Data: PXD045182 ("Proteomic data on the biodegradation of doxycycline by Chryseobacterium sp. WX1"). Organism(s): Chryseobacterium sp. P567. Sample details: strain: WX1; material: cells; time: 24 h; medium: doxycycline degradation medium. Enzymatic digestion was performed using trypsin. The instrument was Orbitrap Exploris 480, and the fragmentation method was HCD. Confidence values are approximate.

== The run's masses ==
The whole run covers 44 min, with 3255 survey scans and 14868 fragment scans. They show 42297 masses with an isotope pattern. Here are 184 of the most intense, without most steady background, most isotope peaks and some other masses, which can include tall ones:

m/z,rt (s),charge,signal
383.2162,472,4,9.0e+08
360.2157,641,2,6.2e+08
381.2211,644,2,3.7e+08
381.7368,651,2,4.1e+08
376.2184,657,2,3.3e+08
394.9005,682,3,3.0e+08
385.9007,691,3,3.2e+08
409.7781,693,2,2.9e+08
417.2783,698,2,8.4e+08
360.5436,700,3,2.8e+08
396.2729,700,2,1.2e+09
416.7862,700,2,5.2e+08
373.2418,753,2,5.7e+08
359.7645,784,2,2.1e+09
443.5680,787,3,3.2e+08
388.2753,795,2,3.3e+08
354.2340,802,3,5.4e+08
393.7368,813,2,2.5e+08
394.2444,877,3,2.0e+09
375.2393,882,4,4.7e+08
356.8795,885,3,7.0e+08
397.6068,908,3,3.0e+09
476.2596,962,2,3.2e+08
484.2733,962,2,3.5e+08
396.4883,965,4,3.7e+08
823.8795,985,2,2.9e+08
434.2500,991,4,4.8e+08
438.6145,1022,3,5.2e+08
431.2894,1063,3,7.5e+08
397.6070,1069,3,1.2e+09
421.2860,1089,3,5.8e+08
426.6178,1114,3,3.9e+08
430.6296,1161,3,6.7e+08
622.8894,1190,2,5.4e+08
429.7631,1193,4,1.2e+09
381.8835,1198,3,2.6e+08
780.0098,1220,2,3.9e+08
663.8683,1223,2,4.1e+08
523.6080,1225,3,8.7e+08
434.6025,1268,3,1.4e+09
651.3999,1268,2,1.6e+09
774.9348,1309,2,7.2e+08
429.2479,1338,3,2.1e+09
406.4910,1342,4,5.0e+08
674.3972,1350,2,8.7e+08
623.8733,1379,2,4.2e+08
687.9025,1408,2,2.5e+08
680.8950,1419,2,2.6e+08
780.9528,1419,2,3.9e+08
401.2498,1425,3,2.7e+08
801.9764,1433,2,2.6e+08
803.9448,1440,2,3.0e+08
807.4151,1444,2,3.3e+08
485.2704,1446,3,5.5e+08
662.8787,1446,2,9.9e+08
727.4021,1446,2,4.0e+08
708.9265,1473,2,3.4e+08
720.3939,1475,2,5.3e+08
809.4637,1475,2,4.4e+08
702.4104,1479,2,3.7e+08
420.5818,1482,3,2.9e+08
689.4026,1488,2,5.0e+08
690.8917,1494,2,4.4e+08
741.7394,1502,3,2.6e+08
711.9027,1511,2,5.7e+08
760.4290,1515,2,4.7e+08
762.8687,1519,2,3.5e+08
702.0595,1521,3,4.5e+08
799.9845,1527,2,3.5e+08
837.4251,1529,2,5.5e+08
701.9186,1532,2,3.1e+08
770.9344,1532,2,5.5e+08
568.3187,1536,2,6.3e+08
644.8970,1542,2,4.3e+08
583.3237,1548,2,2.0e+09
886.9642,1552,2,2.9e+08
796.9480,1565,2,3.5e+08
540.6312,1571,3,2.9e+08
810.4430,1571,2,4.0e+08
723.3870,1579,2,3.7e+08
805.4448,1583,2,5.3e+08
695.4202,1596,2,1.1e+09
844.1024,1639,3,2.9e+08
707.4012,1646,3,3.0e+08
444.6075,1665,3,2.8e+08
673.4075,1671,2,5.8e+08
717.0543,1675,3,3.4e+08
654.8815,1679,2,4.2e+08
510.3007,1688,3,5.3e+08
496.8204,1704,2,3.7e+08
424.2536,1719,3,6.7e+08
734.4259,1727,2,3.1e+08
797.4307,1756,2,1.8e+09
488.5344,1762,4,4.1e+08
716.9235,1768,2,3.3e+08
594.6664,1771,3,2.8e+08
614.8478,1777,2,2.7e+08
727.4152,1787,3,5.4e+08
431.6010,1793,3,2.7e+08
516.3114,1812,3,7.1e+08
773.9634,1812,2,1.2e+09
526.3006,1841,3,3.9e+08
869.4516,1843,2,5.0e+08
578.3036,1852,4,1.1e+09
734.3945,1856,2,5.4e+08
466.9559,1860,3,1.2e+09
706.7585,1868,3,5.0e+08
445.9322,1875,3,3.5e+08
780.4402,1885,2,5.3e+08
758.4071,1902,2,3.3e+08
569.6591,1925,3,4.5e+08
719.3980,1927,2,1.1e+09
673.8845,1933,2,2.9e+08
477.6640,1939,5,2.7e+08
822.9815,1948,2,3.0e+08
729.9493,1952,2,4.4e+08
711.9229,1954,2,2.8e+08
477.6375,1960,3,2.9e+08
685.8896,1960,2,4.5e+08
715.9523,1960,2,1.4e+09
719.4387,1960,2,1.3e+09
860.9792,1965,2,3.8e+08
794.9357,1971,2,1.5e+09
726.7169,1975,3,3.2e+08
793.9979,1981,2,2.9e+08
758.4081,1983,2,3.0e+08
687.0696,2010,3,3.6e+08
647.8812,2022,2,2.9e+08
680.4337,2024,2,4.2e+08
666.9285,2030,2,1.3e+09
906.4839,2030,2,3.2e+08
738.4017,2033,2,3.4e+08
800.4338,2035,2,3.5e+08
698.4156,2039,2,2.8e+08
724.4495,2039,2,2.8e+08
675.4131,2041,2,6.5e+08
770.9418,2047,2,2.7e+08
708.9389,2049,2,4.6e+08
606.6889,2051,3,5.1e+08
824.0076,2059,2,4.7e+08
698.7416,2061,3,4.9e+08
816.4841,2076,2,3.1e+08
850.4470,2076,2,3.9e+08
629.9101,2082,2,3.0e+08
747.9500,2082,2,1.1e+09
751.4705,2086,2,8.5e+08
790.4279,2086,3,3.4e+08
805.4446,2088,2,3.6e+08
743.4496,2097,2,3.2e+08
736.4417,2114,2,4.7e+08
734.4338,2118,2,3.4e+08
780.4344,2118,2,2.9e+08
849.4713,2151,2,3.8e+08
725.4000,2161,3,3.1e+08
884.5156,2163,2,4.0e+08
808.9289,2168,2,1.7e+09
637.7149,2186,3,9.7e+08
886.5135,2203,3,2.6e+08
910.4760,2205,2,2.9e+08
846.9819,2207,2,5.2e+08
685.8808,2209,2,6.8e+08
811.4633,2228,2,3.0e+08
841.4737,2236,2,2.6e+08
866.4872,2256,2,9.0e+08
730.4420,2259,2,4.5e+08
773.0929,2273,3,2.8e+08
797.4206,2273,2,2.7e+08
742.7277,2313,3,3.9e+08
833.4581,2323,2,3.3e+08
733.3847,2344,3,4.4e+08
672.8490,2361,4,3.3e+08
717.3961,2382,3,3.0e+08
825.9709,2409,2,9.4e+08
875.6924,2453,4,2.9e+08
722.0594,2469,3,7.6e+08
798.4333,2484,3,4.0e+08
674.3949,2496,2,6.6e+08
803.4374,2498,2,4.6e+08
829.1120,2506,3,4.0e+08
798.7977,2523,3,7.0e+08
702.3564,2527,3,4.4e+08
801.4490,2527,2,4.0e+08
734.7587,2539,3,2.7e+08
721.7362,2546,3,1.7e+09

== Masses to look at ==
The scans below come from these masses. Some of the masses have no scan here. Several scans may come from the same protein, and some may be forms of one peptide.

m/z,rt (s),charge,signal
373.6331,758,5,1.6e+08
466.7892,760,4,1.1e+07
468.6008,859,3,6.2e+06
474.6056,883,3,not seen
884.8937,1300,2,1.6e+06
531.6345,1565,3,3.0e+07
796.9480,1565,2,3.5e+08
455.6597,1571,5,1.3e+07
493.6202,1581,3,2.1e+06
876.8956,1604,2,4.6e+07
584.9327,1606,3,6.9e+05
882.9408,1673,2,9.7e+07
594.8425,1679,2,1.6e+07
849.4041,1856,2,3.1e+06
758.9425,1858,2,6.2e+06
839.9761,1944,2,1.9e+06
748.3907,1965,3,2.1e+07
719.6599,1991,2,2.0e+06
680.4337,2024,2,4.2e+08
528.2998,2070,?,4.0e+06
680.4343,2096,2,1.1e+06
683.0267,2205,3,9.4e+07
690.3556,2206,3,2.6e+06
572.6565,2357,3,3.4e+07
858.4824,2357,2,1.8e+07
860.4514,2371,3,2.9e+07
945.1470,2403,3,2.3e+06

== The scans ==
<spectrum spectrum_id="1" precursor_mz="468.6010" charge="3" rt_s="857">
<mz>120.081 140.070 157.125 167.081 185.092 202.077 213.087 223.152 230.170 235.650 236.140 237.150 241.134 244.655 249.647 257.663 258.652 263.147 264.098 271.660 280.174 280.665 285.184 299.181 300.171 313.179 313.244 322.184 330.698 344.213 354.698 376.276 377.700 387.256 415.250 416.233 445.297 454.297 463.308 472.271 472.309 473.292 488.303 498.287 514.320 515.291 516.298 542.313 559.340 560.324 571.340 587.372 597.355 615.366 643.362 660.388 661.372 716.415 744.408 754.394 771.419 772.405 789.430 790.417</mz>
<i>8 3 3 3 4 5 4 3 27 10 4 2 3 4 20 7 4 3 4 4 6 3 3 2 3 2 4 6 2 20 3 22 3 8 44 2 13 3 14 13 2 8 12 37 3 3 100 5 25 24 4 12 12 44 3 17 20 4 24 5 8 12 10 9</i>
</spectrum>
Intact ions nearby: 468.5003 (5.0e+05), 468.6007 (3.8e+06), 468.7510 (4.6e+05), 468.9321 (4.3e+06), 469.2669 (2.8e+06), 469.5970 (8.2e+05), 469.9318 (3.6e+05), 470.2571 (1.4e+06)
Assignment: (+229.16)-NATVETNS(-18.01)K(+229.16) 0.85
Source protein: Sugar phosphate nucleotidyltransferase (QX233_19430, A0AAJ1R5X5, Chryseobacterium gambrini)
Peak labels: 376.28 [y1 +K(+229.16)], 445.30 [y2 +S(-18.01)], 223.15 [y2²⁺], 559.34 [y3 +N], 280.17 [y3²⁺], 660.39 [y4 +T], 330.70 [y4²⁺], 789.43 [y5 +E], 344.21 [b1 +(+229.16)-N], 415.25 [b2 +A], 516.30 [b3 +T], 615.37 [b4 +V], 744.41 [b5 +E], 542.31 [y3-NH3], 271.66 [y3-NH3²⁺], 643.36 [y4-NH3], 322.18 [y4-NH3²⁺], 771.42 [y5-H2O], 772.41 [y5-NH3], 498.29 [b3-H2O], 597.36 [b4-H2O], 387.26 [a2], 488.30 [a3], 587.37 [a4], 716.42 [a5], 230.17 [whole tag]

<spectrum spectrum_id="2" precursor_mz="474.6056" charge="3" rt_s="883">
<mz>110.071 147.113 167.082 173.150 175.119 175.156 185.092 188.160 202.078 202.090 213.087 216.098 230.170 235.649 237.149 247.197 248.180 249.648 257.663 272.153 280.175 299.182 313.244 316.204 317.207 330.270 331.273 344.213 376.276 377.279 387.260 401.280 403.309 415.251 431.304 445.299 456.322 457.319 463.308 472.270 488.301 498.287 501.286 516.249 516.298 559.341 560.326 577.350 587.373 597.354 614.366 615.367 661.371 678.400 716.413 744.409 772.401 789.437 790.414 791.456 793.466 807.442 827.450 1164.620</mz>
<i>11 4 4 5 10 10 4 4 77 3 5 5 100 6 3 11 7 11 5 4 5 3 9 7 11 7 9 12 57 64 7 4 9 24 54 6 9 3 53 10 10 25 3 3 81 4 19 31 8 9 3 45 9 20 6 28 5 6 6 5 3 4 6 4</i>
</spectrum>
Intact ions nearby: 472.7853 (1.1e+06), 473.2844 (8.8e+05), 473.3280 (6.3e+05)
Compared with scan 1, this peptide measures about 18.01 Da heavier. Shared peaks include that scan's b1, b2, b3, b4, b5 and y1. Moved by the same mass: scan 1's y2 to 463.31, y3 to 577.35, y4 to 678.40, y5 to 807.44.
Assignment: (+229.16)-NATVETNSK(+229.16) 0.99
Source protein: Sugar phosphate nucleotidyltransferase (QX233_19430, A0AAJ1R5X5, Chryseobacterium gambrini)
Peak labels: 376.28 [y1 +K(+229.16)], 463.31 [y2 +S], 577.35 [y3 +N], 678.40 [y4 +T], 807.44 [y5 +E], 344.21 [b1 +(+229.16)-N], 415.25 [b2 +A], 516.30 [b3 +T], 615.37 [b4 +V], 744.41 [b5 +E], 445.30 [y2-H2O], 559.34 [y3-H2O], 560.33 [y3-NH3], 280.18 [y3-H2O²⁺], 661.37 [y4-NH3], 789.44 [y5-H2O], 790.41 [y5-NH3], 498.29 [b3-H2O], 597.35 [b4-H2O], 827.45 [b6-H2O], 387.26 [a2], 488.30 [a3], 587.37 [a4], 716.41 [a5], 216.10 [internal-TN], 230.17 [whole tag]

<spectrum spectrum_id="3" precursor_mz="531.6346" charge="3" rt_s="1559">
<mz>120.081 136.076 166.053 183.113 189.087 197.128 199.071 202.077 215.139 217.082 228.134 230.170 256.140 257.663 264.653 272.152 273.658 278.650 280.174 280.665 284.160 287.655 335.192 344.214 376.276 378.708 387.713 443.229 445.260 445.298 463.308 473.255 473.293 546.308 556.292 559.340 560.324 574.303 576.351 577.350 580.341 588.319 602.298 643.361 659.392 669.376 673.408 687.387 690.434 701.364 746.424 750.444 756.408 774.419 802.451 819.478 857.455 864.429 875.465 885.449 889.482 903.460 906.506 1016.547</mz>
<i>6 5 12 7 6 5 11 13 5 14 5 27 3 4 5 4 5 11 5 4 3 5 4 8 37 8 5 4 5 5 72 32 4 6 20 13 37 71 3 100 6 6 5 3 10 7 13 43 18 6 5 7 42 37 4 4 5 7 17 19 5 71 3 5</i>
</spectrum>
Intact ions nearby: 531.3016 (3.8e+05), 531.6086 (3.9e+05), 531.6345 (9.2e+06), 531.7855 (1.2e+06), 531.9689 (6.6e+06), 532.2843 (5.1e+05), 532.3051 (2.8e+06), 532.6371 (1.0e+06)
Assignment: (+229.16)-NETLSELNSK(+229.16) 0.99
Source protein: a variant or close relative of Zinc ribbon domain (EU348_08440, A0A411DLF6, Chryseobacterium indologenes)
Peak labels: 376.28 [y1 +K(+229.16)], 463.31 [y2 +S], 577.35 [y3 +N], 690.43 [y4 +L], 819.48 [y5 +E], 906.51 [y6 +S], 344.21 [b1 +(+229.16)-N], 473.26 [b2 +E], 574.30 [b3 +T], 687.39 [b4 +L], 774.42 [b5 +S], 903.46 [b6 +E], 1016.55 [b7 +L], 445.30 [y2-H2O], 559.34 [y3-H2O], 560.32 [y3-NH3], 280.17 [y3-H2O²⁺], 280.67 [y3-NH3²⁺], 673.41 [y4-NH3], 802.45 [y5-NH3], 889.48 [y6-NH3], 556.29 [b3-H2O], 669.38 [b4-H2O], 756.41 [b5-H2O], 885.45 [b6-H2O], 445.26 [a2], 546.31 [a3], 659.39 [a4], 746.42 [a5], 875.47 [a6], 189.09 [internal-SE-CO], 197.13 [internal-TL-H2O], 199.07 [internal-SE-H2O], 215.14 [internal-TL], 217.08 [internal-SE], 228.13 [internal-LN], 230.17 [whole tag]

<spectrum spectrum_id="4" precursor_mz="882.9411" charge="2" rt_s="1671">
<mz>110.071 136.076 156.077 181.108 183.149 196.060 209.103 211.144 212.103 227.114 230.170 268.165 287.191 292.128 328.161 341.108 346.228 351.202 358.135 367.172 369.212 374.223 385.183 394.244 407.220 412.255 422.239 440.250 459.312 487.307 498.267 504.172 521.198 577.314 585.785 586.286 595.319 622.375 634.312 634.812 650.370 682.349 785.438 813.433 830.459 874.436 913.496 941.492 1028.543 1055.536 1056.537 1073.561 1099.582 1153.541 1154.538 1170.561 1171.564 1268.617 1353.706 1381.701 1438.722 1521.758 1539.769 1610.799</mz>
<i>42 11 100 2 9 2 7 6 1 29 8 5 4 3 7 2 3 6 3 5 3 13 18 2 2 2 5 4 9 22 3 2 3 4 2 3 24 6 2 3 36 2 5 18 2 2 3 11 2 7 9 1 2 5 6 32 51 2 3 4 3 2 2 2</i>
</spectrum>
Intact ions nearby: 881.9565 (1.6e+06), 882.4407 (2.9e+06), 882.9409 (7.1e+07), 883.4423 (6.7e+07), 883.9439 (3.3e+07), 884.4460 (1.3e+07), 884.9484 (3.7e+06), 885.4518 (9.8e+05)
Assignment: (+229.16)-GSIYYQNDPLGTAH 0.50; alternatively (+229.16)-GSLYYQNDPLGTAH 0.50
Source protein: Sugar phosphate nucleotidyltransferase (QX233_19430, A0AAJ1R5X5, Chryseobacterium gambrini)
Peak labels, assuming the first: 156.08 [y1 +H], 227.11 [y2 +A], 328.16 [y3 +T], 385.18 [y4 +G], 498.27 [y5 +L], 595.32 [y6 +P], 287.19 [b1 +(+229.16)-G], 374.22 [b2 +S], 487.31 [b3 +I], 650.37 [b4 +Y], 813.43 [b5 +Y], 941.49 [b6 +Q], 1055.54 [b7 +N], 1170.56 [b8 +D], 209.10 [y2-H2O], 367.17 [y4-H2O], 577.31 [y6-H2O], 1153.54 [b8-NH3], 346.23 [a2], 459.31 [a3], 622.38 [a4], 785.44 [a5], 913.50 [a6], 183.15 [internal-PL-CO], 211.14 [internal-PL], 268.17 [internal-PLG], 292.13 [internal-YQ], 358.14 [internal-QND], 369.21 [internal-PLGT], 440.25 [internal-PLGTA], 521.20 [internal-YQND], 110.07 [imm(H)], 136.08 [imm(Y)], 230.17 [whole tag], 1056.54 [b7 isotope], 1154.54 [b8-NH3 isotope]

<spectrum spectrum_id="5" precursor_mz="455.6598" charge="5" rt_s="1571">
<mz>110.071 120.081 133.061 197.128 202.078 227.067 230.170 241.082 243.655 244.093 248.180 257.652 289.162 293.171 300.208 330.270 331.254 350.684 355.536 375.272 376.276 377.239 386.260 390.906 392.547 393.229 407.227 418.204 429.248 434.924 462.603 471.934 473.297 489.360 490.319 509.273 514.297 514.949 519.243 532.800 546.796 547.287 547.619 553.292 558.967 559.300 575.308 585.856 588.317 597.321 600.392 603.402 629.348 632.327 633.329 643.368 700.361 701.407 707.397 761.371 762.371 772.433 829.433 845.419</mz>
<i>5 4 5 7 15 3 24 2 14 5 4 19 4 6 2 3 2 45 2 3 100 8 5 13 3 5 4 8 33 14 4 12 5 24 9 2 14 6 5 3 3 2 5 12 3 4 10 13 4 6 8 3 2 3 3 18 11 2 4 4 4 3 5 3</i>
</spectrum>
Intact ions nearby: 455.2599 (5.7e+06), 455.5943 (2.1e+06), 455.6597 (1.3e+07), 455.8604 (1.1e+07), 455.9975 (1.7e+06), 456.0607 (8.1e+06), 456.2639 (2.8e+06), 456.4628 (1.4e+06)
Assignment: (+229.16)-FHADIK(+229.16)DQEDQIK(+229.16) 0.99
Source protein: Zinc ribbon domain (EU348_08440, A0A411DLF6, Chryseobacterium indologenes)
Peak labels: 376.28 [y1 +K(+229.16)], 489.36 [y2 +I], 377.24 [b1 +(+229.16)-F], 514.30 [b2 +H], 257.65 [b2²⁺], 293.17 [b3²⁺ +A], 700.36 [b4 +D], 350.68 [b4²⁺], 407.23 [b5²⁺ +I], 585.86 [b6²⁺ +K(+229.16)], 390.91 [b6³⁺], 643.37 [b7²⁺ +D], 429.25 [b7³⁺], 707.40 [b8²⁺ +Q], 471.93 [b8³⁺], 514.95 [b9³⁺ +E], 829.43 [b10²⁺ +D], 553.29 [b10³⁺], 600.39 [y3-NH3], 244.09 [internal-DQ], 701.41 [internal-DIK(+229.16)D], 110.07 [imm(H)], 120.08 [imm(F)], 230.17 [whole tag]

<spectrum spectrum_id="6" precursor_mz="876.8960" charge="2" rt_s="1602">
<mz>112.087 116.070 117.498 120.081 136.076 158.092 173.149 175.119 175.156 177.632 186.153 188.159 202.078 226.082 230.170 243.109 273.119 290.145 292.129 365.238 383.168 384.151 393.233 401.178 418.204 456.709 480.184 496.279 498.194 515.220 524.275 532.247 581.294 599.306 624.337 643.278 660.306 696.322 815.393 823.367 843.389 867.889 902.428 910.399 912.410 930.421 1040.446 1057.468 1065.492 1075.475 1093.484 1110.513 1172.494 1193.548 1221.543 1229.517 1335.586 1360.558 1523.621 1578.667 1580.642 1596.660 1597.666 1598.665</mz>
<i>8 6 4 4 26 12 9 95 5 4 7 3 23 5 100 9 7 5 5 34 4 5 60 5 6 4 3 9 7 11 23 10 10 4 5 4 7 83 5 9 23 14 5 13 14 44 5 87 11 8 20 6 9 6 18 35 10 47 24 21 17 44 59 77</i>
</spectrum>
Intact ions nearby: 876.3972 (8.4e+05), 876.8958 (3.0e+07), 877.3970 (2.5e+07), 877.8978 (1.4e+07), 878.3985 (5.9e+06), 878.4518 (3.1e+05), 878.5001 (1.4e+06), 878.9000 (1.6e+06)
Assignment: (+229.16)-YMGDFSYQNQDR 0.99
Source protein: TonB-dependent receptor (EU348_08880, A0A411DLW0, Chryseobacterium indologenes)
Peak labels: 175.12 [y1 +R], 290.15 [y2 +D], 418.20 [y3 +Q], 532.25 [y4 +N], 660.31 [y5 +Q], 823.37 [y6 +Y], 910.40 [y7 +S], 1057.47 [y8 +F], 1172.49 [y9 +D], 1229.52 [y10 +G], 1360.56 [y11 +M], 393.23 [b1 +(+229.16)-Y], 524.28 [b2 +M], 581.29 [b3 +G], 696.32 [b4 +D], 843.39 [b5 +F], 930.42 [b6 +S], 1093.48 [b7 +Y], 1221.54 [b8 +Q], 1335.59 [b9 +N], 1578.67 [b11 +QD], 158.09 [y1-NH3], 273.12 [y2-NH3], 401.18 [y3-NH3], 515.22 [y4-NH3], 643.28 [y5-NH3], 1040.45 [y8-NH3], 912.41 [b6-H2O], 1075.48 [b7-H2O], 365.24 [a1], 496.28 [a2], 815.39 [a5], 902.43 [a6], 1065.49 [a7], 1193.55 [a8], 867.89 [p-H2O²⁺], 243.11 [internal-QN], 292.13 [internal-YQ], 112.09 [imm(R-NH3)], 120.08 [imm(F)], 136.08 [imm(Y)], 230.17 [whole tag]

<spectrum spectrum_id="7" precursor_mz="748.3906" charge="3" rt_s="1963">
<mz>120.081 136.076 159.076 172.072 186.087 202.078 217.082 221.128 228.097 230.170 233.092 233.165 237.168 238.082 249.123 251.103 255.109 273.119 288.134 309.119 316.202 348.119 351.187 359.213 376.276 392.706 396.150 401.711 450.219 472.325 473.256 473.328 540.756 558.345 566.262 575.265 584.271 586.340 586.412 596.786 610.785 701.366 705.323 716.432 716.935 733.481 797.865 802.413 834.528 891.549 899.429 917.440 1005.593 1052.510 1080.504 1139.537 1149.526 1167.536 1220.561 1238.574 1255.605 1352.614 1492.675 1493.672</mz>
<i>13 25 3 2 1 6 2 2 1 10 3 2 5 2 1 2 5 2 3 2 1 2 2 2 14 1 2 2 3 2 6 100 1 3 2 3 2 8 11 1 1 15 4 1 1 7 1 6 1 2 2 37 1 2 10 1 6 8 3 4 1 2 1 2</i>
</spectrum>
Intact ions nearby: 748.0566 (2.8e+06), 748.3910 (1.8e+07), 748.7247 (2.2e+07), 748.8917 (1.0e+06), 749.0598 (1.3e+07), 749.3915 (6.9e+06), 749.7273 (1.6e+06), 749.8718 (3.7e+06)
Assignment: (+229.16)-ENIDTDYSANGTFLPK(+229.16) 0.50; alternatively (+229.16)-ENIDTDYSANGTFIPK(+229.16) 0.50
Source protein: RND transporter (AOB46_13460, A0A0N0ZU28, Chryseobacterium indologenes)
Peak labels, assuming the first: 376.28 [y1 +K(+229.16)], 473.33 [y2 +P], 237.17 [y2²⁺], 586.41 [y3 +L], 733.48 [y4 +F], 834.53 [y5 +T], 891.55 [y6 +G], 1005.59 [y7 +N], 359.21 [b1 +(+229.16)-E], 473.26 [b2 +N], 586.34 [b3 +I], 701.37 [b4 +D], 802.41 [b5 +T], 917.44 [b6 +D], 1080.50 [b7 +Y], 1167.54 [b8 +S], 1238.57 [b9 +A], 1352.61 [b10 +N], 899.43 [b6-H2O], 1149.53 [b8-H2O], 1220.56 [b9-H2O], 1492.68 [b12-H2O], 1493.67 [b12-NH3], 558.35 [a3], 1052.51 [a7], 1139.54 [a8], 159.08 [internal-SA], 172.07 [internal-NG], 186.09 [internal-AN], 217.08 [internal-DT], 221.13 [internal-TF-CO], 233.09 [internal-YS-H2O], 249.12 [internal-TF], 251.10 [internal-YS], 255.11 [internal-SAN-H2O], 273.12 [internal-SAN], 120.08 [imm(F)], 136.08 [imm(Y)], 230.17 [whole tag]

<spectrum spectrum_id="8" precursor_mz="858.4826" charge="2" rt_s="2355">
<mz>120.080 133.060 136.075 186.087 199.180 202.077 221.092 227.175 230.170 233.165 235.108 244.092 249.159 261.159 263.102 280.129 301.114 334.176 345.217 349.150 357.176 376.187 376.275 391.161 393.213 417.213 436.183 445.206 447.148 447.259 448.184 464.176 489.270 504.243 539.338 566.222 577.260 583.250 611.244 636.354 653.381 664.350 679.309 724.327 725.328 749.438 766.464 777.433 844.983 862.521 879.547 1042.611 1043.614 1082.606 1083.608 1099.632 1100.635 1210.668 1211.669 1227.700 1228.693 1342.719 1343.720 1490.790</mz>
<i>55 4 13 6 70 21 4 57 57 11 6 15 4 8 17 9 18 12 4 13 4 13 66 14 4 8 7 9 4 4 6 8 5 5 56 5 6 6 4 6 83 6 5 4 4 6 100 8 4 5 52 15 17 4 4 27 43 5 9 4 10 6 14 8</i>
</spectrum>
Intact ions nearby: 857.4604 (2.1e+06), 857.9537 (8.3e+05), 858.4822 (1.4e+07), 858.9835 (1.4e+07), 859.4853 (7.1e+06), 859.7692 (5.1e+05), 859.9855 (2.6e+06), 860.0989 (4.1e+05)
Assignment: ILFDQGYILNYK(+229.16) 0.99
Source protein: Small ribosomal subunit protein uS8 (rpsH, A0A1Z3W7J0, Chryseobacterium indologenes)
Peak labels: 376.28 [y1 +K(+229.16)], 539.34 [y2 +Y], 653.38 [y3 +N], 766.46 [y4 +L], 879.55 [y5 +I], 1042.61 [y6 +Y], 1099.63 [y7 +G], 1227.70 [y8 +Q], 1342.72 [y9 +D], 227.18 [b2 +IL], 489.27 [b4 +FD], 636.35 [y3-NH3], 749.44 [y4-NH3], 862.52 [y5-NH3], 1082.61 [y7-NH3], 1210.67 [y8-NH3], 199.18 [a2], 186.09 [internal-QG], 221.09 [internal-GY], 233.17 [internal-LF-CO], 235.11 [internal-FD-CO], 244.09 [internal-DQ], 261.16 [internal-LF], 263.10 [internal-FD], 301.11 [internal-DQG], 334.18 [internal-GYI], 349.15 [internal-QGY], 376.19 [internal-LFD], 391.16 [internal-FDQ], 447.26 [internal-GYIL], 448.18 [internal-FDQG], 464.18 [internal-DQGY], 504.24 [internal-LFDQ], 120.08 [imm(F)], 136.08 [imm(Y)], 230.17 [whole tag], 1043.61 [y6 isotope], 1083.61 [y7-NH3 isotope]

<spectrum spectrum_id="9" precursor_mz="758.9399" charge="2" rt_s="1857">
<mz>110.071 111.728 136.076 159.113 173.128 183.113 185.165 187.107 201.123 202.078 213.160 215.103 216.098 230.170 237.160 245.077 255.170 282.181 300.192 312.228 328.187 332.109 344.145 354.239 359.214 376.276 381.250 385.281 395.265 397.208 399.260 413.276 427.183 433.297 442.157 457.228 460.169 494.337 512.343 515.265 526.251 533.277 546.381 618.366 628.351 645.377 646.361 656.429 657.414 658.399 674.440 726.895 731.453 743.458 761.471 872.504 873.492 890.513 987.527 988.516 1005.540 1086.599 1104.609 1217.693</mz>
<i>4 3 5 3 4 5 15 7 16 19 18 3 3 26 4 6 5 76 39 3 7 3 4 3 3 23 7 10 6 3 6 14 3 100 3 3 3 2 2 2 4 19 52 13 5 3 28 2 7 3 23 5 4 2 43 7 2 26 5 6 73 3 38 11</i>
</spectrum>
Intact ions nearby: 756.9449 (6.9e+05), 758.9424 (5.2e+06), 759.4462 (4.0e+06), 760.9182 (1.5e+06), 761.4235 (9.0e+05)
Assignment: LSVLVDESQIGK(+229.16) 0.99
Source protein: RND transporter (AOB46_13460, A0A0N0ZU28, Chryseobacterium indologenes)
Peak labels: 376.28 [y1 +K(+229.16)], 433.30 [y2 +G], 546.38 [y3 +I], 674.44 [y4 +Q], 761.47 [y5 +S], 890.51 [y6 +E], 1005.54 [y7 +D], 1104.61 [y8 +V], 1217.69 [y9 +L], 201.12 [b2 +LS], 300.19 [b3 +V], 413.28 [b4 +L], 512.34 [b5 +V], 656.43 [y4-H2O], 657.41 [y4-NH3], 743.46 [y5-H2O], 872.50 [y6-H2O], 873.49 [y6-NH3], 987.53 [y7-H2O], 988.52 [y7-NH3], 1086.60 [y8-H2O], 183.11 [b2-H2O], 282.18 [b3-H2O], 395.27 [b4-H2O], 494.34 [b5-H2O], 173.13 [a2], 385.28 [a4], 159.11 [internal-SV-CO], 185.17 [internal-VL-CO], 187.11 [internal-SV], 213.16 [internal-VL], 215.10 [internal-VD], 216.10 [internal-SQ], 245.08 [internal-DE], 312.23 [internal-VLV], 328.19 [internal-LVD], 332.11 [internal-DES], 344.15 [internal-VDE], 399.26 [internal-SVLV], 457.23 [internal-LVDE], 460.17 [internal-DESQ], 230.17 [whole tag]

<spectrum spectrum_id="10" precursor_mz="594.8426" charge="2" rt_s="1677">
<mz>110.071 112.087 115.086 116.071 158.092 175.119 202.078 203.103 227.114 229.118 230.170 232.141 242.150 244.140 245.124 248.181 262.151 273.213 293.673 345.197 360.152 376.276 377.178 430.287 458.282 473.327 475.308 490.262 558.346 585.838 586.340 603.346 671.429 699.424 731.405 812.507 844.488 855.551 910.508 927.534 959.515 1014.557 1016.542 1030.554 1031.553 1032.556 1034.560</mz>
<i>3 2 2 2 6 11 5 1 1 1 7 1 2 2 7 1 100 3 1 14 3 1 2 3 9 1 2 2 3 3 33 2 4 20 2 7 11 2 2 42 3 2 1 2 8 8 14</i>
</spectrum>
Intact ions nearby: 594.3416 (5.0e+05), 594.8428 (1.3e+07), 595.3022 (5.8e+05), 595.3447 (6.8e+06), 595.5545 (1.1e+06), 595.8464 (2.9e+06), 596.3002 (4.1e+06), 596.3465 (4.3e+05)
Assignment: (+229.16)-DLQIIDSR 0.99
Source protein: Zinc ribbon domain (EU348_08440, A0A411DLF6, Chryseobacterium indologenes)
Peak labels: 175.12 [y1 +R], 262.15 [y2 +S], 377.18 [y3 +D], 490.26 [y4 +I], 603.35 [y5 +I], 731.41 [y6 +Q], 844.49 [y7 +L], 345.20 [b1 +(+229.16)-D], 458.28 [b2 +L], 586.34 [b3 +Q], 699.42 [b4 +I], 812.51 [b5 +I], 927.53 [b6 +D], 158.09 [y1-NH3], 244.14 [y2-H2O], 245.12 [y2-NH3], 360.15 [y3-NH3], 910.51 [b6-NH3], 430.29 [a2], 558.35 [a3], 671.43 [a4], 585.84 [p-H2O²⁺], 229.12 [internal-ID], 242.15 [internal-LQ], 112.09 [imm(R-NH3)], 230.17 [whole tag]

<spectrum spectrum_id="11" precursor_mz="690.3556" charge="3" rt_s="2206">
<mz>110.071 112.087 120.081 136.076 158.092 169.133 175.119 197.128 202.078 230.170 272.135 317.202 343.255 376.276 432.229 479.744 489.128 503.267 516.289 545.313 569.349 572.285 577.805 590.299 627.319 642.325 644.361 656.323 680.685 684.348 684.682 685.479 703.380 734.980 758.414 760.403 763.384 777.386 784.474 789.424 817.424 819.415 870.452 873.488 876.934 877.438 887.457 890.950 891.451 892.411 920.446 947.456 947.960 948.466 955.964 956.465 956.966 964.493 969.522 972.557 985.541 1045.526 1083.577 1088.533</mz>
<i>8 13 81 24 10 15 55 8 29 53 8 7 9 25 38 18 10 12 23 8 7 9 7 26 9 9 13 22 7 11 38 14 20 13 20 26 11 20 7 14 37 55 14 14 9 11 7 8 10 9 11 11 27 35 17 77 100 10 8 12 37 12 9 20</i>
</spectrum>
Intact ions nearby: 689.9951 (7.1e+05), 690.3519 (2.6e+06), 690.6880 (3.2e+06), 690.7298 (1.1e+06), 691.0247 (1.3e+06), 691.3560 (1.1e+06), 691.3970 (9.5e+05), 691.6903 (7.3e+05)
Assignment: (+229.16)-SDASLNFPVEIEVQNR with a sodium ion in place of a proton (+21.982 Da); the site is not settled 0.90
Source protein: RND transporter (AOB46_13460, A0A0N0ZU28, Chryseobacterium indologenes)
Peak labels: 175.12 [y1 +R], 516.29 [y4 +VQN], 758.41 [y6 +IE], 819.42 [y14²⁺], 876.93 [y15²⁺ +D], 317.20 [b1 +(+229.16)-S], 432.23 [b2 +D], 503.27 [b3 +A], 590.30 [b4 +S], 703.38 [b5 +L], 817.42 [b6 +N], 964.49 [b7 +F], 158.09 [y1-NH3], 272.14 [y2-NH3], 627.32 [y5-H2O], 892.41 [y7-NH3], 1088.53 [y9-NH3], 572.29 [b4-H2O], 684.35 [p-H2O³⁺], 684.68 [p-NH3³⁺], 112.09 [imm(R-NH3)], 120.08 [imm(F)], 230.17 [whole tag], 877.44 [y15²⁺ isotope]

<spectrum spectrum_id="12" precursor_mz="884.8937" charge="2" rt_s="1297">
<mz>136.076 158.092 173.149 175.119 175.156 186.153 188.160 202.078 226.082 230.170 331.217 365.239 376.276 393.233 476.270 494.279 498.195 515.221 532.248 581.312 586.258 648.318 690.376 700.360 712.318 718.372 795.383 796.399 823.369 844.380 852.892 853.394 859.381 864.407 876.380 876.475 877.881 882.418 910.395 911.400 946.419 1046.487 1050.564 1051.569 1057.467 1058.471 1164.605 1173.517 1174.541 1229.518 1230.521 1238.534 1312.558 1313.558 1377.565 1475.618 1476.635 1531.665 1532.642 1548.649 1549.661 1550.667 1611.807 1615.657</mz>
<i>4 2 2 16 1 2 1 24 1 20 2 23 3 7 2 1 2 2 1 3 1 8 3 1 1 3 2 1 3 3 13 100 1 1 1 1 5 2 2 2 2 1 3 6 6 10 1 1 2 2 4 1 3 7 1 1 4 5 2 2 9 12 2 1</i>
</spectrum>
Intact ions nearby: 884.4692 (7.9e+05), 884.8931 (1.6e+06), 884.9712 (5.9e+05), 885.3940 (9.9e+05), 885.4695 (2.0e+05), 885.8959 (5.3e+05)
Compared with scan 6, the neutral mass is about 16.00 Da heavier. Shared peaks include that scan's b1, y1, y4, y6, y7, y8 and y10. Shifted by that mass: scan 6's b4 to 712.32, b5 to 859.38, b6 to 946.42.
Assignment: (+229.16)-YM(+15.99)GDFSYQNQDR 0.99
Source protein: TonB-dependent receptor (EU348_08880, A0A411DLW0, Chryseobacterium indologenes)
Peak labels: 175.12 [y1 +R], 532.25 [y4 +NQD], 823.37 [y6 +YQ], 910.40 [y7 +S], 1057.47 [y8 +F], 1229.52 [y10 +GD], 393.23 [b1 +(+229.16)-Y], 712.32 [b4 +M(+15.99)GD], 859.38 [b5 +F], 946.42 [b6 +S], 158.09 [y1-NH3], 515.22 [y4-NH3], 1312.56 [y11-CH4SO], 476.27 [b2-CH4SO], 648.32 [b4-CH4SO], 795.38 [b5-CH4SO], 882.42 [b6-CH4SO], 365.24 [a1], 852.89 [p-CH4SO²⁺], 876.38 [p-NH3²⁺], 136.08 [imm(Y)], 230.17 [whole tag], 911.40 [y7 isotope]

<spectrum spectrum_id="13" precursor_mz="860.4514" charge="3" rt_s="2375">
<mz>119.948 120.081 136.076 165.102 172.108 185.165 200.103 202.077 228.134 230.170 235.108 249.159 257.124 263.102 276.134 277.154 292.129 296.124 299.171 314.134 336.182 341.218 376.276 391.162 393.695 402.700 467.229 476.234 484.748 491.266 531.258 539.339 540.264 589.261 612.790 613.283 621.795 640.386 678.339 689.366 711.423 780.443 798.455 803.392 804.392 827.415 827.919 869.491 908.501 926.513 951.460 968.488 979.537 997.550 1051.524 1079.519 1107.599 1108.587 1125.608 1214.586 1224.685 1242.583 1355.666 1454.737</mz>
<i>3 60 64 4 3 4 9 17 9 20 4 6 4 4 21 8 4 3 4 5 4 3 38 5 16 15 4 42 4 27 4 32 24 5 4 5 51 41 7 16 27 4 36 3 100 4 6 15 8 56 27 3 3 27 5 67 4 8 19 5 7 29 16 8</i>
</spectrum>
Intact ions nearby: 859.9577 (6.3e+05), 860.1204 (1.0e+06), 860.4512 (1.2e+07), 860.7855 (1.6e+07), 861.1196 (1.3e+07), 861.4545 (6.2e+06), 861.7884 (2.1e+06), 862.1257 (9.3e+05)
Assignment: (+229.16)-SSSPTDFQYLVQAGASATYK(+229.16) 0.99
Source protein: TonB-dependent receptor (EU348_08880, A0A411DLW0, Chryseobacterium indologenes)
Peak labels: 376.28 [y1 +K(+229.16)], 539.34 [y2 +Y], 640.39 [y3 +T], 711.42 [y4 +A], 798.46 [y5 +S], 869.49 [y6 +A], 926.51 [y7 +G], 997.55 [y8 +A], 1125.61 [y9 +Q], 1224.69 [y10 +V], 491.27 [b3 +(+229.16)-SSS], 689.37 [b5 +PT], 804.39 [b6 +D], 951.46 [b7 +F], 1079.52 [b8 +Q], 1242.58 [b9 +Y], 1355.67 [b10 +L], 1454.74 [b11 +V], 780.44 [y5-H2O], 908.50 [y7-H2O], 979.54 [y8-H2O], 1107.60 [y9-H2O], 1108.59 [y9-NH3], 1051.52 [a8], 1214.59 [a9], 172.11 [internal-QA-CO], 200.10 [internal-QA], 228.13 [internal-VQ], 235.11 [internal-DF-CO], 249.16 [internal-YL-CO], 257.12 [internal-QAG], 263.10 [internal-DF], 276.13 [internal-FQ], 277.15 [internal-YL], 292.13 [internal-QY], 296.12 [internal-PTD-H2O], 299.17 [internal-VQA], 314.13 [internal-PTD], 341.22 [internal-LVQ], 391.16 [internal-DFQ], 589.26 [internal-PTDFQ], 120.08 [imm(F)], 136.08 [imm(Y)], 230.17 [whole tag]

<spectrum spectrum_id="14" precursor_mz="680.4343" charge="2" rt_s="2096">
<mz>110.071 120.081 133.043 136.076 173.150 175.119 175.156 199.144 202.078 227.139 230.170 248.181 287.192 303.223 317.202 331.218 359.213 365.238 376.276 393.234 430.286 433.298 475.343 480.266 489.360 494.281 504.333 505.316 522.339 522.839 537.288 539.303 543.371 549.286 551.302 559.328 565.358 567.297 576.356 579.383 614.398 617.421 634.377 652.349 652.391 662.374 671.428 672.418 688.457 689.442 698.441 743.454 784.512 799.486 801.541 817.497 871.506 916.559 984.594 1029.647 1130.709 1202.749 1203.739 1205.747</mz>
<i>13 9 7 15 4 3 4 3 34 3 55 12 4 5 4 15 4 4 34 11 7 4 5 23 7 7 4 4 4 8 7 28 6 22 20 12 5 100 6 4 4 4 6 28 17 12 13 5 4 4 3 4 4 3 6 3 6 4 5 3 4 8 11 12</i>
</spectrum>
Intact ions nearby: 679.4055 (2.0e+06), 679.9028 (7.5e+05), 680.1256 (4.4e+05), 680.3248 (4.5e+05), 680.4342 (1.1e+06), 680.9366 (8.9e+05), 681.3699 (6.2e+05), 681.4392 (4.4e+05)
Assignment: (+229.16)-SLIQIAEK(+229.16) 0.60; alternatively (+229.16)-SLLQIAEK(+229.16) 0.40
Source protein: Sugar phosphate nucleotidyltransferase (QX233_19430, A0AAJ1R5X5, Chryseobacterium gambrini)
Peak labels, assuming the first: 376.28 [y1 +K(+229.16)], 505.32 [y2 +E], 576.36 [y3 +A], 689.44 [y4 +I], 817.50 [y5 +Q], 522.34 [y7²⁺ +LI], 317.20 [b1 +(+229.16)-S], 430.29 [b2 +L], 543.37 [b3 +I], 671.43 [b4 +Q], 784.51 [b5 +I], 984.59 [b7 +AE], 559.33 [y3-NH3], 672.42 [y4-NH3], 799.49 [y5-H2O], 230.17 [whole tag]

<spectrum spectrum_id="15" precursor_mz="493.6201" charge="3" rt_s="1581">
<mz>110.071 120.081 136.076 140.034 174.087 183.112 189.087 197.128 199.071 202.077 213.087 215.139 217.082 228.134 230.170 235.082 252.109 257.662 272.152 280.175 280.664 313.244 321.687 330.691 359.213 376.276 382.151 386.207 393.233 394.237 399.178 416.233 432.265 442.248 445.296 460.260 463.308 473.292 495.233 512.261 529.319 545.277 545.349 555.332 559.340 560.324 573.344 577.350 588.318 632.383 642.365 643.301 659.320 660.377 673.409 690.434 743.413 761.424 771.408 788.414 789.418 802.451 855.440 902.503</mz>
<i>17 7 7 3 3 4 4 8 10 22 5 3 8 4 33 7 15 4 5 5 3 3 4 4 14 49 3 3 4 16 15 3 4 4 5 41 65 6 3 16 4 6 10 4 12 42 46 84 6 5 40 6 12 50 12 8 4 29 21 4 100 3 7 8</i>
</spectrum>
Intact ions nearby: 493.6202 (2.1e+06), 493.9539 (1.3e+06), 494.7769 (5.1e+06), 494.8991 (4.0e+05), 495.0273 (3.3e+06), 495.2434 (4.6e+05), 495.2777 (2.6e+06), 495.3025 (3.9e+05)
Compared with scan 3, the neutral mass is about 114.04 Da lighter. Shared peaks include that scan's y1, y2, y3 and y4. Shifted by that mass: scan 3's b2 to 359.21 (b1 here), b3 to 460.26 (b2 here), b4 to 573.34 (b3 here), b5 to 660.38 (b4 here), b6 to 789.42 (b5 here).
Assignment: (+229.16)-ETLSELNSK(+229.16) 0.99
Source protein: a variant or close relative of Zinc ribbon domain (EU348_08440, A0A411DLF6, Chryseobacterium indologenes)
Peak labels: 376.28 [y1 +K(+229.16)], 463.31 [y2 +S], 577.35 [y3 +N], 690.43 [y4 +L], 359.21 [b1 +(+229.16)-E], 460.26 [b2 +T], 573.34 [b3 +L], 660.38 [b4 +S], 789.42 [b5 +E], 902.50 [b6 +L], 445.30 [y2-H2O], 559.34 [y3-H2O], 560.32 [y3-NH3], 280.18 [y3-H2O²⁺], 280.66 [y3-NH3²⁺], 673.41 [y4-NH3], 802.45 [y5-NH3], 442.25 [b2-H2O], 555.33 [b3-H2O], 642.37 [b4-H2O], 771.41 [b5-H2O], 432.27 [a2], 545.35 [a3], 632.38 [a4], 761.42 [a5], 189.09 [internal-SE-CO], 197.13 [internal-TL-H2O], 199.07 [internal-SE-H2O], 215.14 [internal-TL], 217.08 [internal-SE], 228.13 [internal-LN], 230.17 [whole tag]

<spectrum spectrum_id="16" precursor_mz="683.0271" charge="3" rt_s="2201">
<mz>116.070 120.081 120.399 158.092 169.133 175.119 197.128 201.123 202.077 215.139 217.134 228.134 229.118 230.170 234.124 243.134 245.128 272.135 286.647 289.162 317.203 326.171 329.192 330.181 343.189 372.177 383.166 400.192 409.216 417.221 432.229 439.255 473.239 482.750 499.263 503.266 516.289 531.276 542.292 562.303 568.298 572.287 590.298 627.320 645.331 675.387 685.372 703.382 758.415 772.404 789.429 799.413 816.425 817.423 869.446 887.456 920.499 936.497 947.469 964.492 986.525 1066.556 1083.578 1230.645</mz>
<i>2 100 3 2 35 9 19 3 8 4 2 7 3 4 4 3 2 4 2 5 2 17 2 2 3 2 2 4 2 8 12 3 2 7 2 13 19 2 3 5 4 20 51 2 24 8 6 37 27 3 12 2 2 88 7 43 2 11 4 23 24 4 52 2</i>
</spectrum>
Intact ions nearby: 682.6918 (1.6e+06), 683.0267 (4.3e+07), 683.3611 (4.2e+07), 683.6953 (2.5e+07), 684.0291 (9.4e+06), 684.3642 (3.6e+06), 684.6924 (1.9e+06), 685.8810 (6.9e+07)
Against scan 11, the neutral mass is about 21.99 Da lighter. Recurring here: scan 11's b3, b4, b5, b6, b7, y1, y4 and y6.
Assignment: (+229.16)-SDASLNFPVEIEVQNR 0.99
Source protein: RND transporter (AOB46_13460, A0A0N0ZU28, Chryseobacterium indologenes)
Peak labels: 175.12 [y1 +R], 289.16 [y2 +N], 417.22 [y3 +Q], 516.29 [y4 +V], 645.33 [y5 +E], 758.42 [y6 +I], 887.46 [y7 +E], 986.53 [y8 +V], 1083.58 [y9 +P], 542.29 [y9²⁺], 1230.65 [y10 +F], 317.20 [b1 +(+229.16)-S], 432.23 [b2 +D], 503.27 [b3 +A], 590.30 [b4 +S], 703.38 [b5 +L], 817.42 [b6 +N], 964.49 [b7 +F], 158.09 [y1-NH3], 272.14 [y2-NH3], 400.19 [y3-NH3], 499.26 [y4-NH3], 627.32 [y5-H2O], 869.45 [y7-H2O], 1066.56 [y9-NH3], 572.29 [b4-H2O], 685.37 [b5-H2O], 799.41 [b6-H2O], 947.47 [b7-NH3], 562.30 [a4], 675.39 [a5], 789.43 [a6], 936.50 [a7], 169.13 [internal-PV-CO], 197.13 [internal-PV], 201.12 [internal-SL], 215.14 [internal-EI-CO], 217.13 [internal-FP-CO], 228.13 [internal-LN], 229.12 [internal-VE], 243.13 [internal-EI], 245.13 [internal-FP], 326.17 [internal-PVE], 372.18 [internal-EIE], 439.26 [internal-PVEI], 473.24 [internal-FPVE], 568.30 [internal-PVEIE], 120.08 [imm(F)], 230.17 [whole tag]

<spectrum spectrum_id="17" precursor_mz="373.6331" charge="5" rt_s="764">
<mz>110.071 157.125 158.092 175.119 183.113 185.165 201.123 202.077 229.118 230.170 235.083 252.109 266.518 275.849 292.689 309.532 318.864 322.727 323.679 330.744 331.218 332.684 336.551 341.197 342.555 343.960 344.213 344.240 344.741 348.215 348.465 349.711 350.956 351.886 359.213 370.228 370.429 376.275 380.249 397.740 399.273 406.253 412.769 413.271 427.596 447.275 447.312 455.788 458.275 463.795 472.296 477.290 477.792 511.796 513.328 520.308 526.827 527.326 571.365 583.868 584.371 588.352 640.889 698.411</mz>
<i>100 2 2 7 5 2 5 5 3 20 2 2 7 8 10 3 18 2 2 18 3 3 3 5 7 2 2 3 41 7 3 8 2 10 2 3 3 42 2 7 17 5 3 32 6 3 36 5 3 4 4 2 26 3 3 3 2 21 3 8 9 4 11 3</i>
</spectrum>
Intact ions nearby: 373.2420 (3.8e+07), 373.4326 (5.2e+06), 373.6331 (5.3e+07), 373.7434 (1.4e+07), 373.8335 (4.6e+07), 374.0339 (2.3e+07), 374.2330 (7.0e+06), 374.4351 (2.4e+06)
Assignment: (+229.16)-TK(+229.16)HEVINHAK(+229.16) 0.99
Source protein: Zinc ribbon domain (EU348_08440, A0A411DLF6, Chryseobacterium indologenes)
Peak labels: 376.28 [y1 +K(+229.16)], 447.31 [y2 +A], 584.37 [y3 +H], 292.69 [y3²⁺], 698.41 [y4 +N], 349.71 [y4²⁺], 406.25 [y5²⁺ +I], 455.79 [y6²⁺ +V], 520.31 [y7²⁺ +E], 331.22 [b1 +(+229.16)-T], 344.74 [b2²⁺ +K(+229.16)], 413.27 [b3²⁺ +H], 275.85 [b3³⁺], 477.79 [b4²⁺ +E], 318.86 [b4³⁺], 527.33 [b5²⁺ +V], 351.89 [b5³⁺], 583.87 [b6²⁺ +I], 640.89 [b7²⁺ +N], 427.60 [b7³⁺], 341.20 [y4-NH3²⁺], 397.74 [y5-NH3²⁺], 447.28 [y6-NH3²⁺], 511.80 [y7-NH3²⁺], 370.23 [p-NH3⁵⁺], 201.12 [internal-EV-CO], 229.12 [internal-EV], 252.11 [internal-NH], 110.07 [imm(H)], 230.17 [whole tag], 370.43 [p-NH3⁵⁺ isotope]

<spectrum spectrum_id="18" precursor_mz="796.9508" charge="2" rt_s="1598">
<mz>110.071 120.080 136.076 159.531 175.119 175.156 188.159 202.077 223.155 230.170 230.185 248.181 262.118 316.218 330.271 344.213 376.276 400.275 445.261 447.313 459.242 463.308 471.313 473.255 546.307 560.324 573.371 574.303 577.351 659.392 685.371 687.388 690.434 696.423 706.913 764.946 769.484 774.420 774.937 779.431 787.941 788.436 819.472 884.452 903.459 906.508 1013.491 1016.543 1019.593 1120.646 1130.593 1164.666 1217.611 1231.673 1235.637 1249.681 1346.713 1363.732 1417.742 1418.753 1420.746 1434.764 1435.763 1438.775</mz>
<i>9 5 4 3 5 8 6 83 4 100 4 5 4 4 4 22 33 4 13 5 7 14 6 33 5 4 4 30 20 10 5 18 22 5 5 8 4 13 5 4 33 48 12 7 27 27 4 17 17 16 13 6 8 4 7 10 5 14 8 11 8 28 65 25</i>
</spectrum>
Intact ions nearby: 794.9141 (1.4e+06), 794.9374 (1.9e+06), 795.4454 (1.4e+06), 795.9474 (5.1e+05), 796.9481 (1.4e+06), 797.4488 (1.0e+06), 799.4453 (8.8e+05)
The same neutral mass as scan 3, in a different charge state. Recurring here: scan 3's b6, b7, y1, y2, y3, y4, y5 and y6.
Assignment: (+229.16)-NETLSELNSK(+229.16) 0.99
Source protein: a variant or close relative of Zinc ribbon domain (EU348_08440, A0A411DLF6, Chryseobacterium indologenes)
Peak labels: 376.28 [y1 +K(+229.16)], 463.31 [y2 +S], 577.35 [y3 +N], 690.43 [y4 +L], 819.47 [y5 +E], 906.51 [y6 +S], 1019.59 [y7 +L], 1120.65 [y8 +T], 1249.68 [y9 +E], 344.21 [b1 +(+229.16)-N], 473.26 [b2 +E], 574.30 [b3 +T], 687.39 [b4 +L], 774.42 [b5 +S], 903.46 [b6 +E], 1016.54 [b7 +L], 1130.59 [b8 +N], 1217.61 [b9 +S], 560.32 [y3-NH3], 1231.67 [y9-H2O], 316.22 [a1], 445.26 [a2], 546.31 [a3], 659.39 [a4], 787.94 [p-H2O²⁺], 788.44 [p-NH3²⁺], 230.17 [whole tag]

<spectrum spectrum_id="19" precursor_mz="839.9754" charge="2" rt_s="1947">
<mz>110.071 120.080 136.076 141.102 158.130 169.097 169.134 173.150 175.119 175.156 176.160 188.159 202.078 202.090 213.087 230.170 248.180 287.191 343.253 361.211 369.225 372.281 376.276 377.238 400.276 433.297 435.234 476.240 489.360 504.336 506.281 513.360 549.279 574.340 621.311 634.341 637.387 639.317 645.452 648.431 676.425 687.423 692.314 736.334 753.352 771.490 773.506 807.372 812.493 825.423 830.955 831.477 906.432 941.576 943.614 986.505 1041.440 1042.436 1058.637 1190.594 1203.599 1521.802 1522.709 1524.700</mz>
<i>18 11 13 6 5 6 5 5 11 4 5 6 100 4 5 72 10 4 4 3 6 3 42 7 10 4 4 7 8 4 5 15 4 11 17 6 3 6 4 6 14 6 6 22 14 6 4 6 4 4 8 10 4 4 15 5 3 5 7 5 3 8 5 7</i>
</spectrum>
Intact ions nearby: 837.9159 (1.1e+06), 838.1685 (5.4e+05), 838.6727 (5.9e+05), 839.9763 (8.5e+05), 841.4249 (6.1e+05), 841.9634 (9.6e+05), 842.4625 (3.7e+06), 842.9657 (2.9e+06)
Assignment: (+229.16)-FEDN(+0.98)AVQGVIK(+229.16) 0.99
Source protein: Small ribosomal subunit protein uS8 (rpsH, A0A1Z3W7J0, Chryseobacterium indologenes)
Peak labels: 376.28 [y1 +K(+229.16)], 489.36 [y2 +I], 645.45 [y4 +GV], 773.51 [y5 +Q], 943.61 [y7 +AV], 1058.64 [y8 +N(+0.98)], 377.24 [b1 +(+229.16)-F], 506.28 [b2 +E], 621.31 [b3 +D], 736.33 [b4 +N(+0.98)], 807.37 [b5 +A], 906.43 [b6 +V], 1190.59 [b9 +QGV], 120.08 [imm(F)], 230.17 [whole tag]

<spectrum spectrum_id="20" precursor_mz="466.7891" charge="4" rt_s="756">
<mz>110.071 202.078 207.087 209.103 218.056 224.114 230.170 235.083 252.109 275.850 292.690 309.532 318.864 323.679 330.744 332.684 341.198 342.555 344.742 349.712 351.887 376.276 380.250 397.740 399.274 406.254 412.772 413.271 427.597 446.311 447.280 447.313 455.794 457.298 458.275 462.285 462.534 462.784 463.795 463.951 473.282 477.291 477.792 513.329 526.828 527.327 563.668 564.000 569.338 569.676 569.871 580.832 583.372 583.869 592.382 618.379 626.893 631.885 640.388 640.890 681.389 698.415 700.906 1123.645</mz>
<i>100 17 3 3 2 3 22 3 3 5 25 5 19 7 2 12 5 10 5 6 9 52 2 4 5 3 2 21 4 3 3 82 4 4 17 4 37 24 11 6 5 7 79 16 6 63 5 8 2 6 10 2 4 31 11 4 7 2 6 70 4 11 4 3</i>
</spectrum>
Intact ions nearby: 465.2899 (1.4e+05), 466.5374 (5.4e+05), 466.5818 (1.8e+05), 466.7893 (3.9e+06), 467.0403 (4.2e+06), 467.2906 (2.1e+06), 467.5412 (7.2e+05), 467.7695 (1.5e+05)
The same neutral mass as scan 17, in a different charge state and at about the same time. Shared peaks include that scan's b7²⁺, b7³⁺, y1, y2, y3²⁺, y4, y4²⁺ and y5²⁺.
Assignment: (+229.16)-TK(+229.16)HEVINHAK(+229.16) 0.99
Source protein: Zinc ribbon domain (EU348_08440, A0A411DLF6, Chryseobacterium indologenes)
Peak labels: 376.28 [y1 +K(+229.16)], 447.31 [y2 +A], 292.69 [y3²⁺ +H], 698.42 [y4 +N], 349.71 [y4²⁺], 406.25 [y5²⁺ +I], 344.74 [b2²⁺ +(+229.16)-TK(+229.16)], 413.27 [b3²⁺ +H], 275.85 [b3³⁺], 477.79 [b4²⁺ +E], 318.86 [b4³⁺], 527.33 [b5²⁺ +V], 351.89 [b5³⁺], 583.87 [b6²⁺ +I], 640.89 [b7²⁺ +N], 427.60 [b7³⁺], 473.28 [b8³⁺ +H], 681.39 [y4-NH3], 341.20 [y4-NH3²⁺], 397.74 [y5-NH3²⁺], 631.89 [b7-H2O²⁺], 700.91 [b8-NH3²⁺], 462.29 [p-H2O⁴⁺], 462.53 [p-NH3⁴⁺], 209.10 [internal-HA], 224.11 [internal-NH-CO], 252.11 [internal-NH], 110.07 [imm(H)], 230.17 [whole tag], 462.78 [p-NH3⁴⁺ isotope]

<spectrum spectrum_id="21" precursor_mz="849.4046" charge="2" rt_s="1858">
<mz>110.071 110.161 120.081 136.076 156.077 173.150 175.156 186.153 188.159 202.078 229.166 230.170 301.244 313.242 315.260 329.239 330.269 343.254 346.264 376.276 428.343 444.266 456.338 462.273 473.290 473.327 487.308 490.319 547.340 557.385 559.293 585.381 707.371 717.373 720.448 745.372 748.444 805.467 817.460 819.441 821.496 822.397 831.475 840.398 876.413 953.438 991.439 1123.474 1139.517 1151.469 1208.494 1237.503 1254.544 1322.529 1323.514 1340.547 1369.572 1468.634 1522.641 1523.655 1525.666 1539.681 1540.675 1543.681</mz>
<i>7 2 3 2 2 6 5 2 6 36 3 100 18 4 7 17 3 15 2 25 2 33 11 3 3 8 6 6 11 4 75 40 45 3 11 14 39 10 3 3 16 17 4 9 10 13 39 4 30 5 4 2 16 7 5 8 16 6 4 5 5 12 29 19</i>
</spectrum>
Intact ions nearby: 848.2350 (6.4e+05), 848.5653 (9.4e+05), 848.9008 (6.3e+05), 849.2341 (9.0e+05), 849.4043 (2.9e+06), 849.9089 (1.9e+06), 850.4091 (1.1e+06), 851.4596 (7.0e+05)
Assignment: (+229.16)-VN(+0.98)DWMDC(+57.02)GNK(+229.16) 0.99
Source protein: Sugar phosphate nucleotidyltransferase (QX233_19430, A0AAJ1R5X5, Chryseobacterium gambrini)
Peak labels: 376.28 [y1 +K(+229.16)], 490.32 [y2 +N], 547.34 [y3 +G], 707.37 [y4 +C(+57.02)], 822.40 [y5 +D], 953.44 [y6 +M], 1139.52 [y7 +W], 1254.54 [y8 +D], 1369.57 [y9 +N(+0.98)], 329.24 [b1 +(+229.16)-V], 444.27 [b2 +N(+0.98)], 559.29 [b3 +D], 745.37 [b4 +W], 876.41 [b5 +M], 991.44 [b6 +D], 1151.47 [b7 +C(+57.02)], 1208.49 [b8 +G], 1322.53 [b9 +N], 473.29 [y2-NH3], 301.24 [a1], 717.37 [a4], 1123.47 [a7], 840.40 [p-H2O²⁺], 230.17 [whole tag]

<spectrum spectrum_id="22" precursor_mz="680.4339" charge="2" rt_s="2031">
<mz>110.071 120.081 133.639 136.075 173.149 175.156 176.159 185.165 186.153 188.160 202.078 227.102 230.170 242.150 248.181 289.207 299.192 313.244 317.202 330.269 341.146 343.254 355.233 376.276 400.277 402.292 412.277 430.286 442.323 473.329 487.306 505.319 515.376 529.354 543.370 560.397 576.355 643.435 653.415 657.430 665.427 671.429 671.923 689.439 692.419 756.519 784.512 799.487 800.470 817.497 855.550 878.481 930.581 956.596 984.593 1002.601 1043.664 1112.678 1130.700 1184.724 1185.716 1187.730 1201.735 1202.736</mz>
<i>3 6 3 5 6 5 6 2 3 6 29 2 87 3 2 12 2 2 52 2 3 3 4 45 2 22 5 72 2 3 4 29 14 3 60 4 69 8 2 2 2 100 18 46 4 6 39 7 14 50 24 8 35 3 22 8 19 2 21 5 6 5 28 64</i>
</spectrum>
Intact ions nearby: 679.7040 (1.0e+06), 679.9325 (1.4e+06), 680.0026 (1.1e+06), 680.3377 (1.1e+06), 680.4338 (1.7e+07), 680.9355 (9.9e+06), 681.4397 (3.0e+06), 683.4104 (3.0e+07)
Assignment: (+229.16)-SLIQIAEK(+229.16) 0.60; alternatively (+229.16)-SLLQIAEK(+229.16) 0.40
Source protein: Sugar phosphate nucleotidyltransferase (QX233_19430, A0AAJ1R5X5, Chryseobacterium gambrini)
Peak labels, assuming the first: 376.28 [y1 +K(+229.16)], 505.32 [y2 +E], 576.36 [y3 +A], 689.44 [y4 +I], 817.50 [y5 +Q], 930.58 [y6 +I], 1043.66 [y7 +L], 317.20 [b1 +(+229.16)-S], 430.29 [b2 +L], 543.37 [b3 +I], 671.43 [b4 +Q], 784.51 [b5 +I], 855.55 [b6 +A], 984.59 [b7 +E], 487.31 [y2-H2O], 799.49 [y5-H2O], 800.47 [y5-NH3], 412.28 [b2-H2O], 653.42 [b4-H2O], 289.21 [a1], 402.29 [a2], 515.38 [a3], 643.44 [a4], 756.52 [a5], 956.60 [a7], 671.92 [p-NH3²⁺], 242.15 [internal-IQ], 355.23 [internal-LIQ], 230.17 [whole tag]

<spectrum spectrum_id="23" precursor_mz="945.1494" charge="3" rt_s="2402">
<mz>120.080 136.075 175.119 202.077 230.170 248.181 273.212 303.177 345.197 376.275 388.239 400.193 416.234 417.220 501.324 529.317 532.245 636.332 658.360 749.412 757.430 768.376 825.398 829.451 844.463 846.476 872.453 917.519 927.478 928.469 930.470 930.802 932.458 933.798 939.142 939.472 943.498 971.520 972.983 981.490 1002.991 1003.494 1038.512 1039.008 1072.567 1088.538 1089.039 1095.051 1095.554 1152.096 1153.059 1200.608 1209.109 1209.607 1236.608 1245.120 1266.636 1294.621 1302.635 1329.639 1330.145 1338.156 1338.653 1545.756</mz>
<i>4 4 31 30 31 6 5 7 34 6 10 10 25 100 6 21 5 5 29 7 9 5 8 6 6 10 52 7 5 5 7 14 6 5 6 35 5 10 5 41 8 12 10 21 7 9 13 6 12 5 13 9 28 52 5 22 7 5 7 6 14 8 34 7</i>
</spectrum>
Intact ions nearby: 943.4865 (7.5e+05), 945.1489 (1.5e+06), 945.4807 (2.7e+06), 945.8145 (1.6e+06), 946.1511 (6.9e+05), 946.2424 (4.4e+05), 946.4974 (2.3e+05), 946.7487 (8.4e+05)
Assignment: unidentified

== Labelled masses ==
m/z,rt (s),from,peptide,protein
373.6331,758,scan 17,(+229.16)-TK(+229.16)HEVINHAK(+229.16),Zinc ribbon domain (A0A411DLF6)
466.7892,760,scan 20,(+229.16)-TK(+229.16)HEVINHAK(+229.16),Zinc ribbon domain (A0A411DLF6)
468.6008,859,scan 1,(+229.16)-NATVETNS(-18.01)K(+229.16),Sugar phosphate nucleotidyltransferase (A0AAJ1R5X5)
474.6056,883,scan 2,(+229.16)-NATVETNSK(+229.16),Sugar phosphate nucleotidyltransferase (A0AAJ1R5X5)
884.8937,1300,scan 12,(+229.16)-YM(+15.99)GDFSYQNQDR,TonB-dependent receptor (A0A411DLW0)
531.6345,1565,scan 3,(+229.16)-NETLSELNSK(+229.16),a variant or close relative of Zinc ribbon domain (A0A411DLF6)
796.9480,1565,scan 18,(+229.16)-NETLSELNSK(+229.16),a variant or close relative of Zinc ribbon domain (A0A411DLF6)
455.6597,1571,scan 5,(+229.16)-FHADIK(+229.16)DQEDQIK(+229.16),Zinc ribbon domain (A0A411DLF6)
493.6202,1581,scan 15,(+229.16)-ETLSELNSK(+229.16),a variant or close relative of Zinc ribbon domain (A0A411DLF6)
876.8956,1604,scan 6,(+229.16)-YMGDFSYQNQDR,TonB-dependent receptor (A0A411DLW0)
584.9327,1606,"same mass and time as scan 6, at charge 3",(+229.16)-YMGDFSYQNQDR,TonB-dependent receptor (A0A411DLW0)
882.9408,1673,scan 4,(+229.16)-GSIYYQNDPLGTAH (I or L uncertain),Sugar phosphate nucleotidyltransferase (A0AAJ1R5X5)
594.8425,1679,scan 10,(+229.16)-DLQIIDSR,Zinc ribbon domain (A0A411DLF6)
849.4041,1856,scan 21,(+229.16)-VN(+0.98)DWMDC(+57.02)GNK(+229.16),Sugar phosphate nucleotidyltransferase (A0AAJ1R5X5)
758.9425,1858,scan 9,LSVLVDESQIGK(+229.16),RND transporter (A0A0N0ZU28)
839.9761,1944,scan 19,(+229.16)-FEDN(+0.98)AVQGVIK(+229.16),rpsH
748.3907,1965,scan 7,(+229.16)-ENIDTDYSANGTFLPK(+229.16) (I or L uncertain),RND transporter (A0A0N0ZU28)
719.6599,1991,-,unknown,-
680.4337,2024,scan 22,(+229.16)-SLIQIAEK(+229.16) (I or L uncertain),Sugar phosphate nucleotidyltransferase (A0AAJ1R5X5)
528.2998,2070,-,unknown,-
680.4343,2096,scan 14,(+229.16)-SLIQIAEK(+229.16) (I or L uncertain),Sugar phosphate nucleotidyltransferase (A0AAJ1R5X5)
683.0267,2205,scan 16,(+229.16)-SDASLNFPVEIEVQNR,RND transporter (A0A0N0ZU28)
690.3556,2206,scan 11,"(+229.16)-SDASLNFPVEIEVQNR plus a sodium ion in place of a proton (+21.982 Da), site not determined",RND transporter (A0A0N0ZU28)
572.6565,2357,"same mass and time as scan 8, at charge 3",ILFDQGYILNYK(+229.16),rpsH
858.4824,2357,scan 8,ILFDQGYILNYK(+229.16),rpsH
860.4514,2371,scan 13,(+229.16)-SSSPTDFQYLVQAGASATYK(+229.16),TonB-dependent receptor (A0A411DLW0)
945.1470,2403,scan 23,unknown,-

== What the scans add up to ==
- Scans 1, 2, 4, 14, 21 and 22: 4 peptides of Sugar phosphate nucleotidyltransferase (QX233_19430, A0AAJ1R5X5, Chryseobacterium gambrini). These scans cover residues 66-73, 78-91 and 216-234 of its 338 residues.
- Scans 3, 5, 10, 15, 17, 18 and 20: 5 peptides of Zinc ribbon domain (EU348_08440, A0A411DLF6, Chryseobacterium indologenes) or of its close relatives.
- Scans 6, 12 and 13: 2 peptides of TonB-dependent receptor (EU348_08880, A0A411DLW0, Chryseobacterium indologenes). These scans cover residues 317-328 and 581-600 of its 701 residues.
- Scans 7, 9, 11 and 16: 3 peptides of RND transporter (AOB46_13460, A0A0N0ZU28, Chryseobacterium indologenes). These scans cover residues 53-68, 203-214 and 244-259 of its 353 residues.
- Scans 8 and 19: 2 peptides of Small ribosomal subunit protein uS8 (rpsH, A0A1Z3W7J0, Chryseobacterium indologenes). These scans cover residues 38-60 of its 132 residues.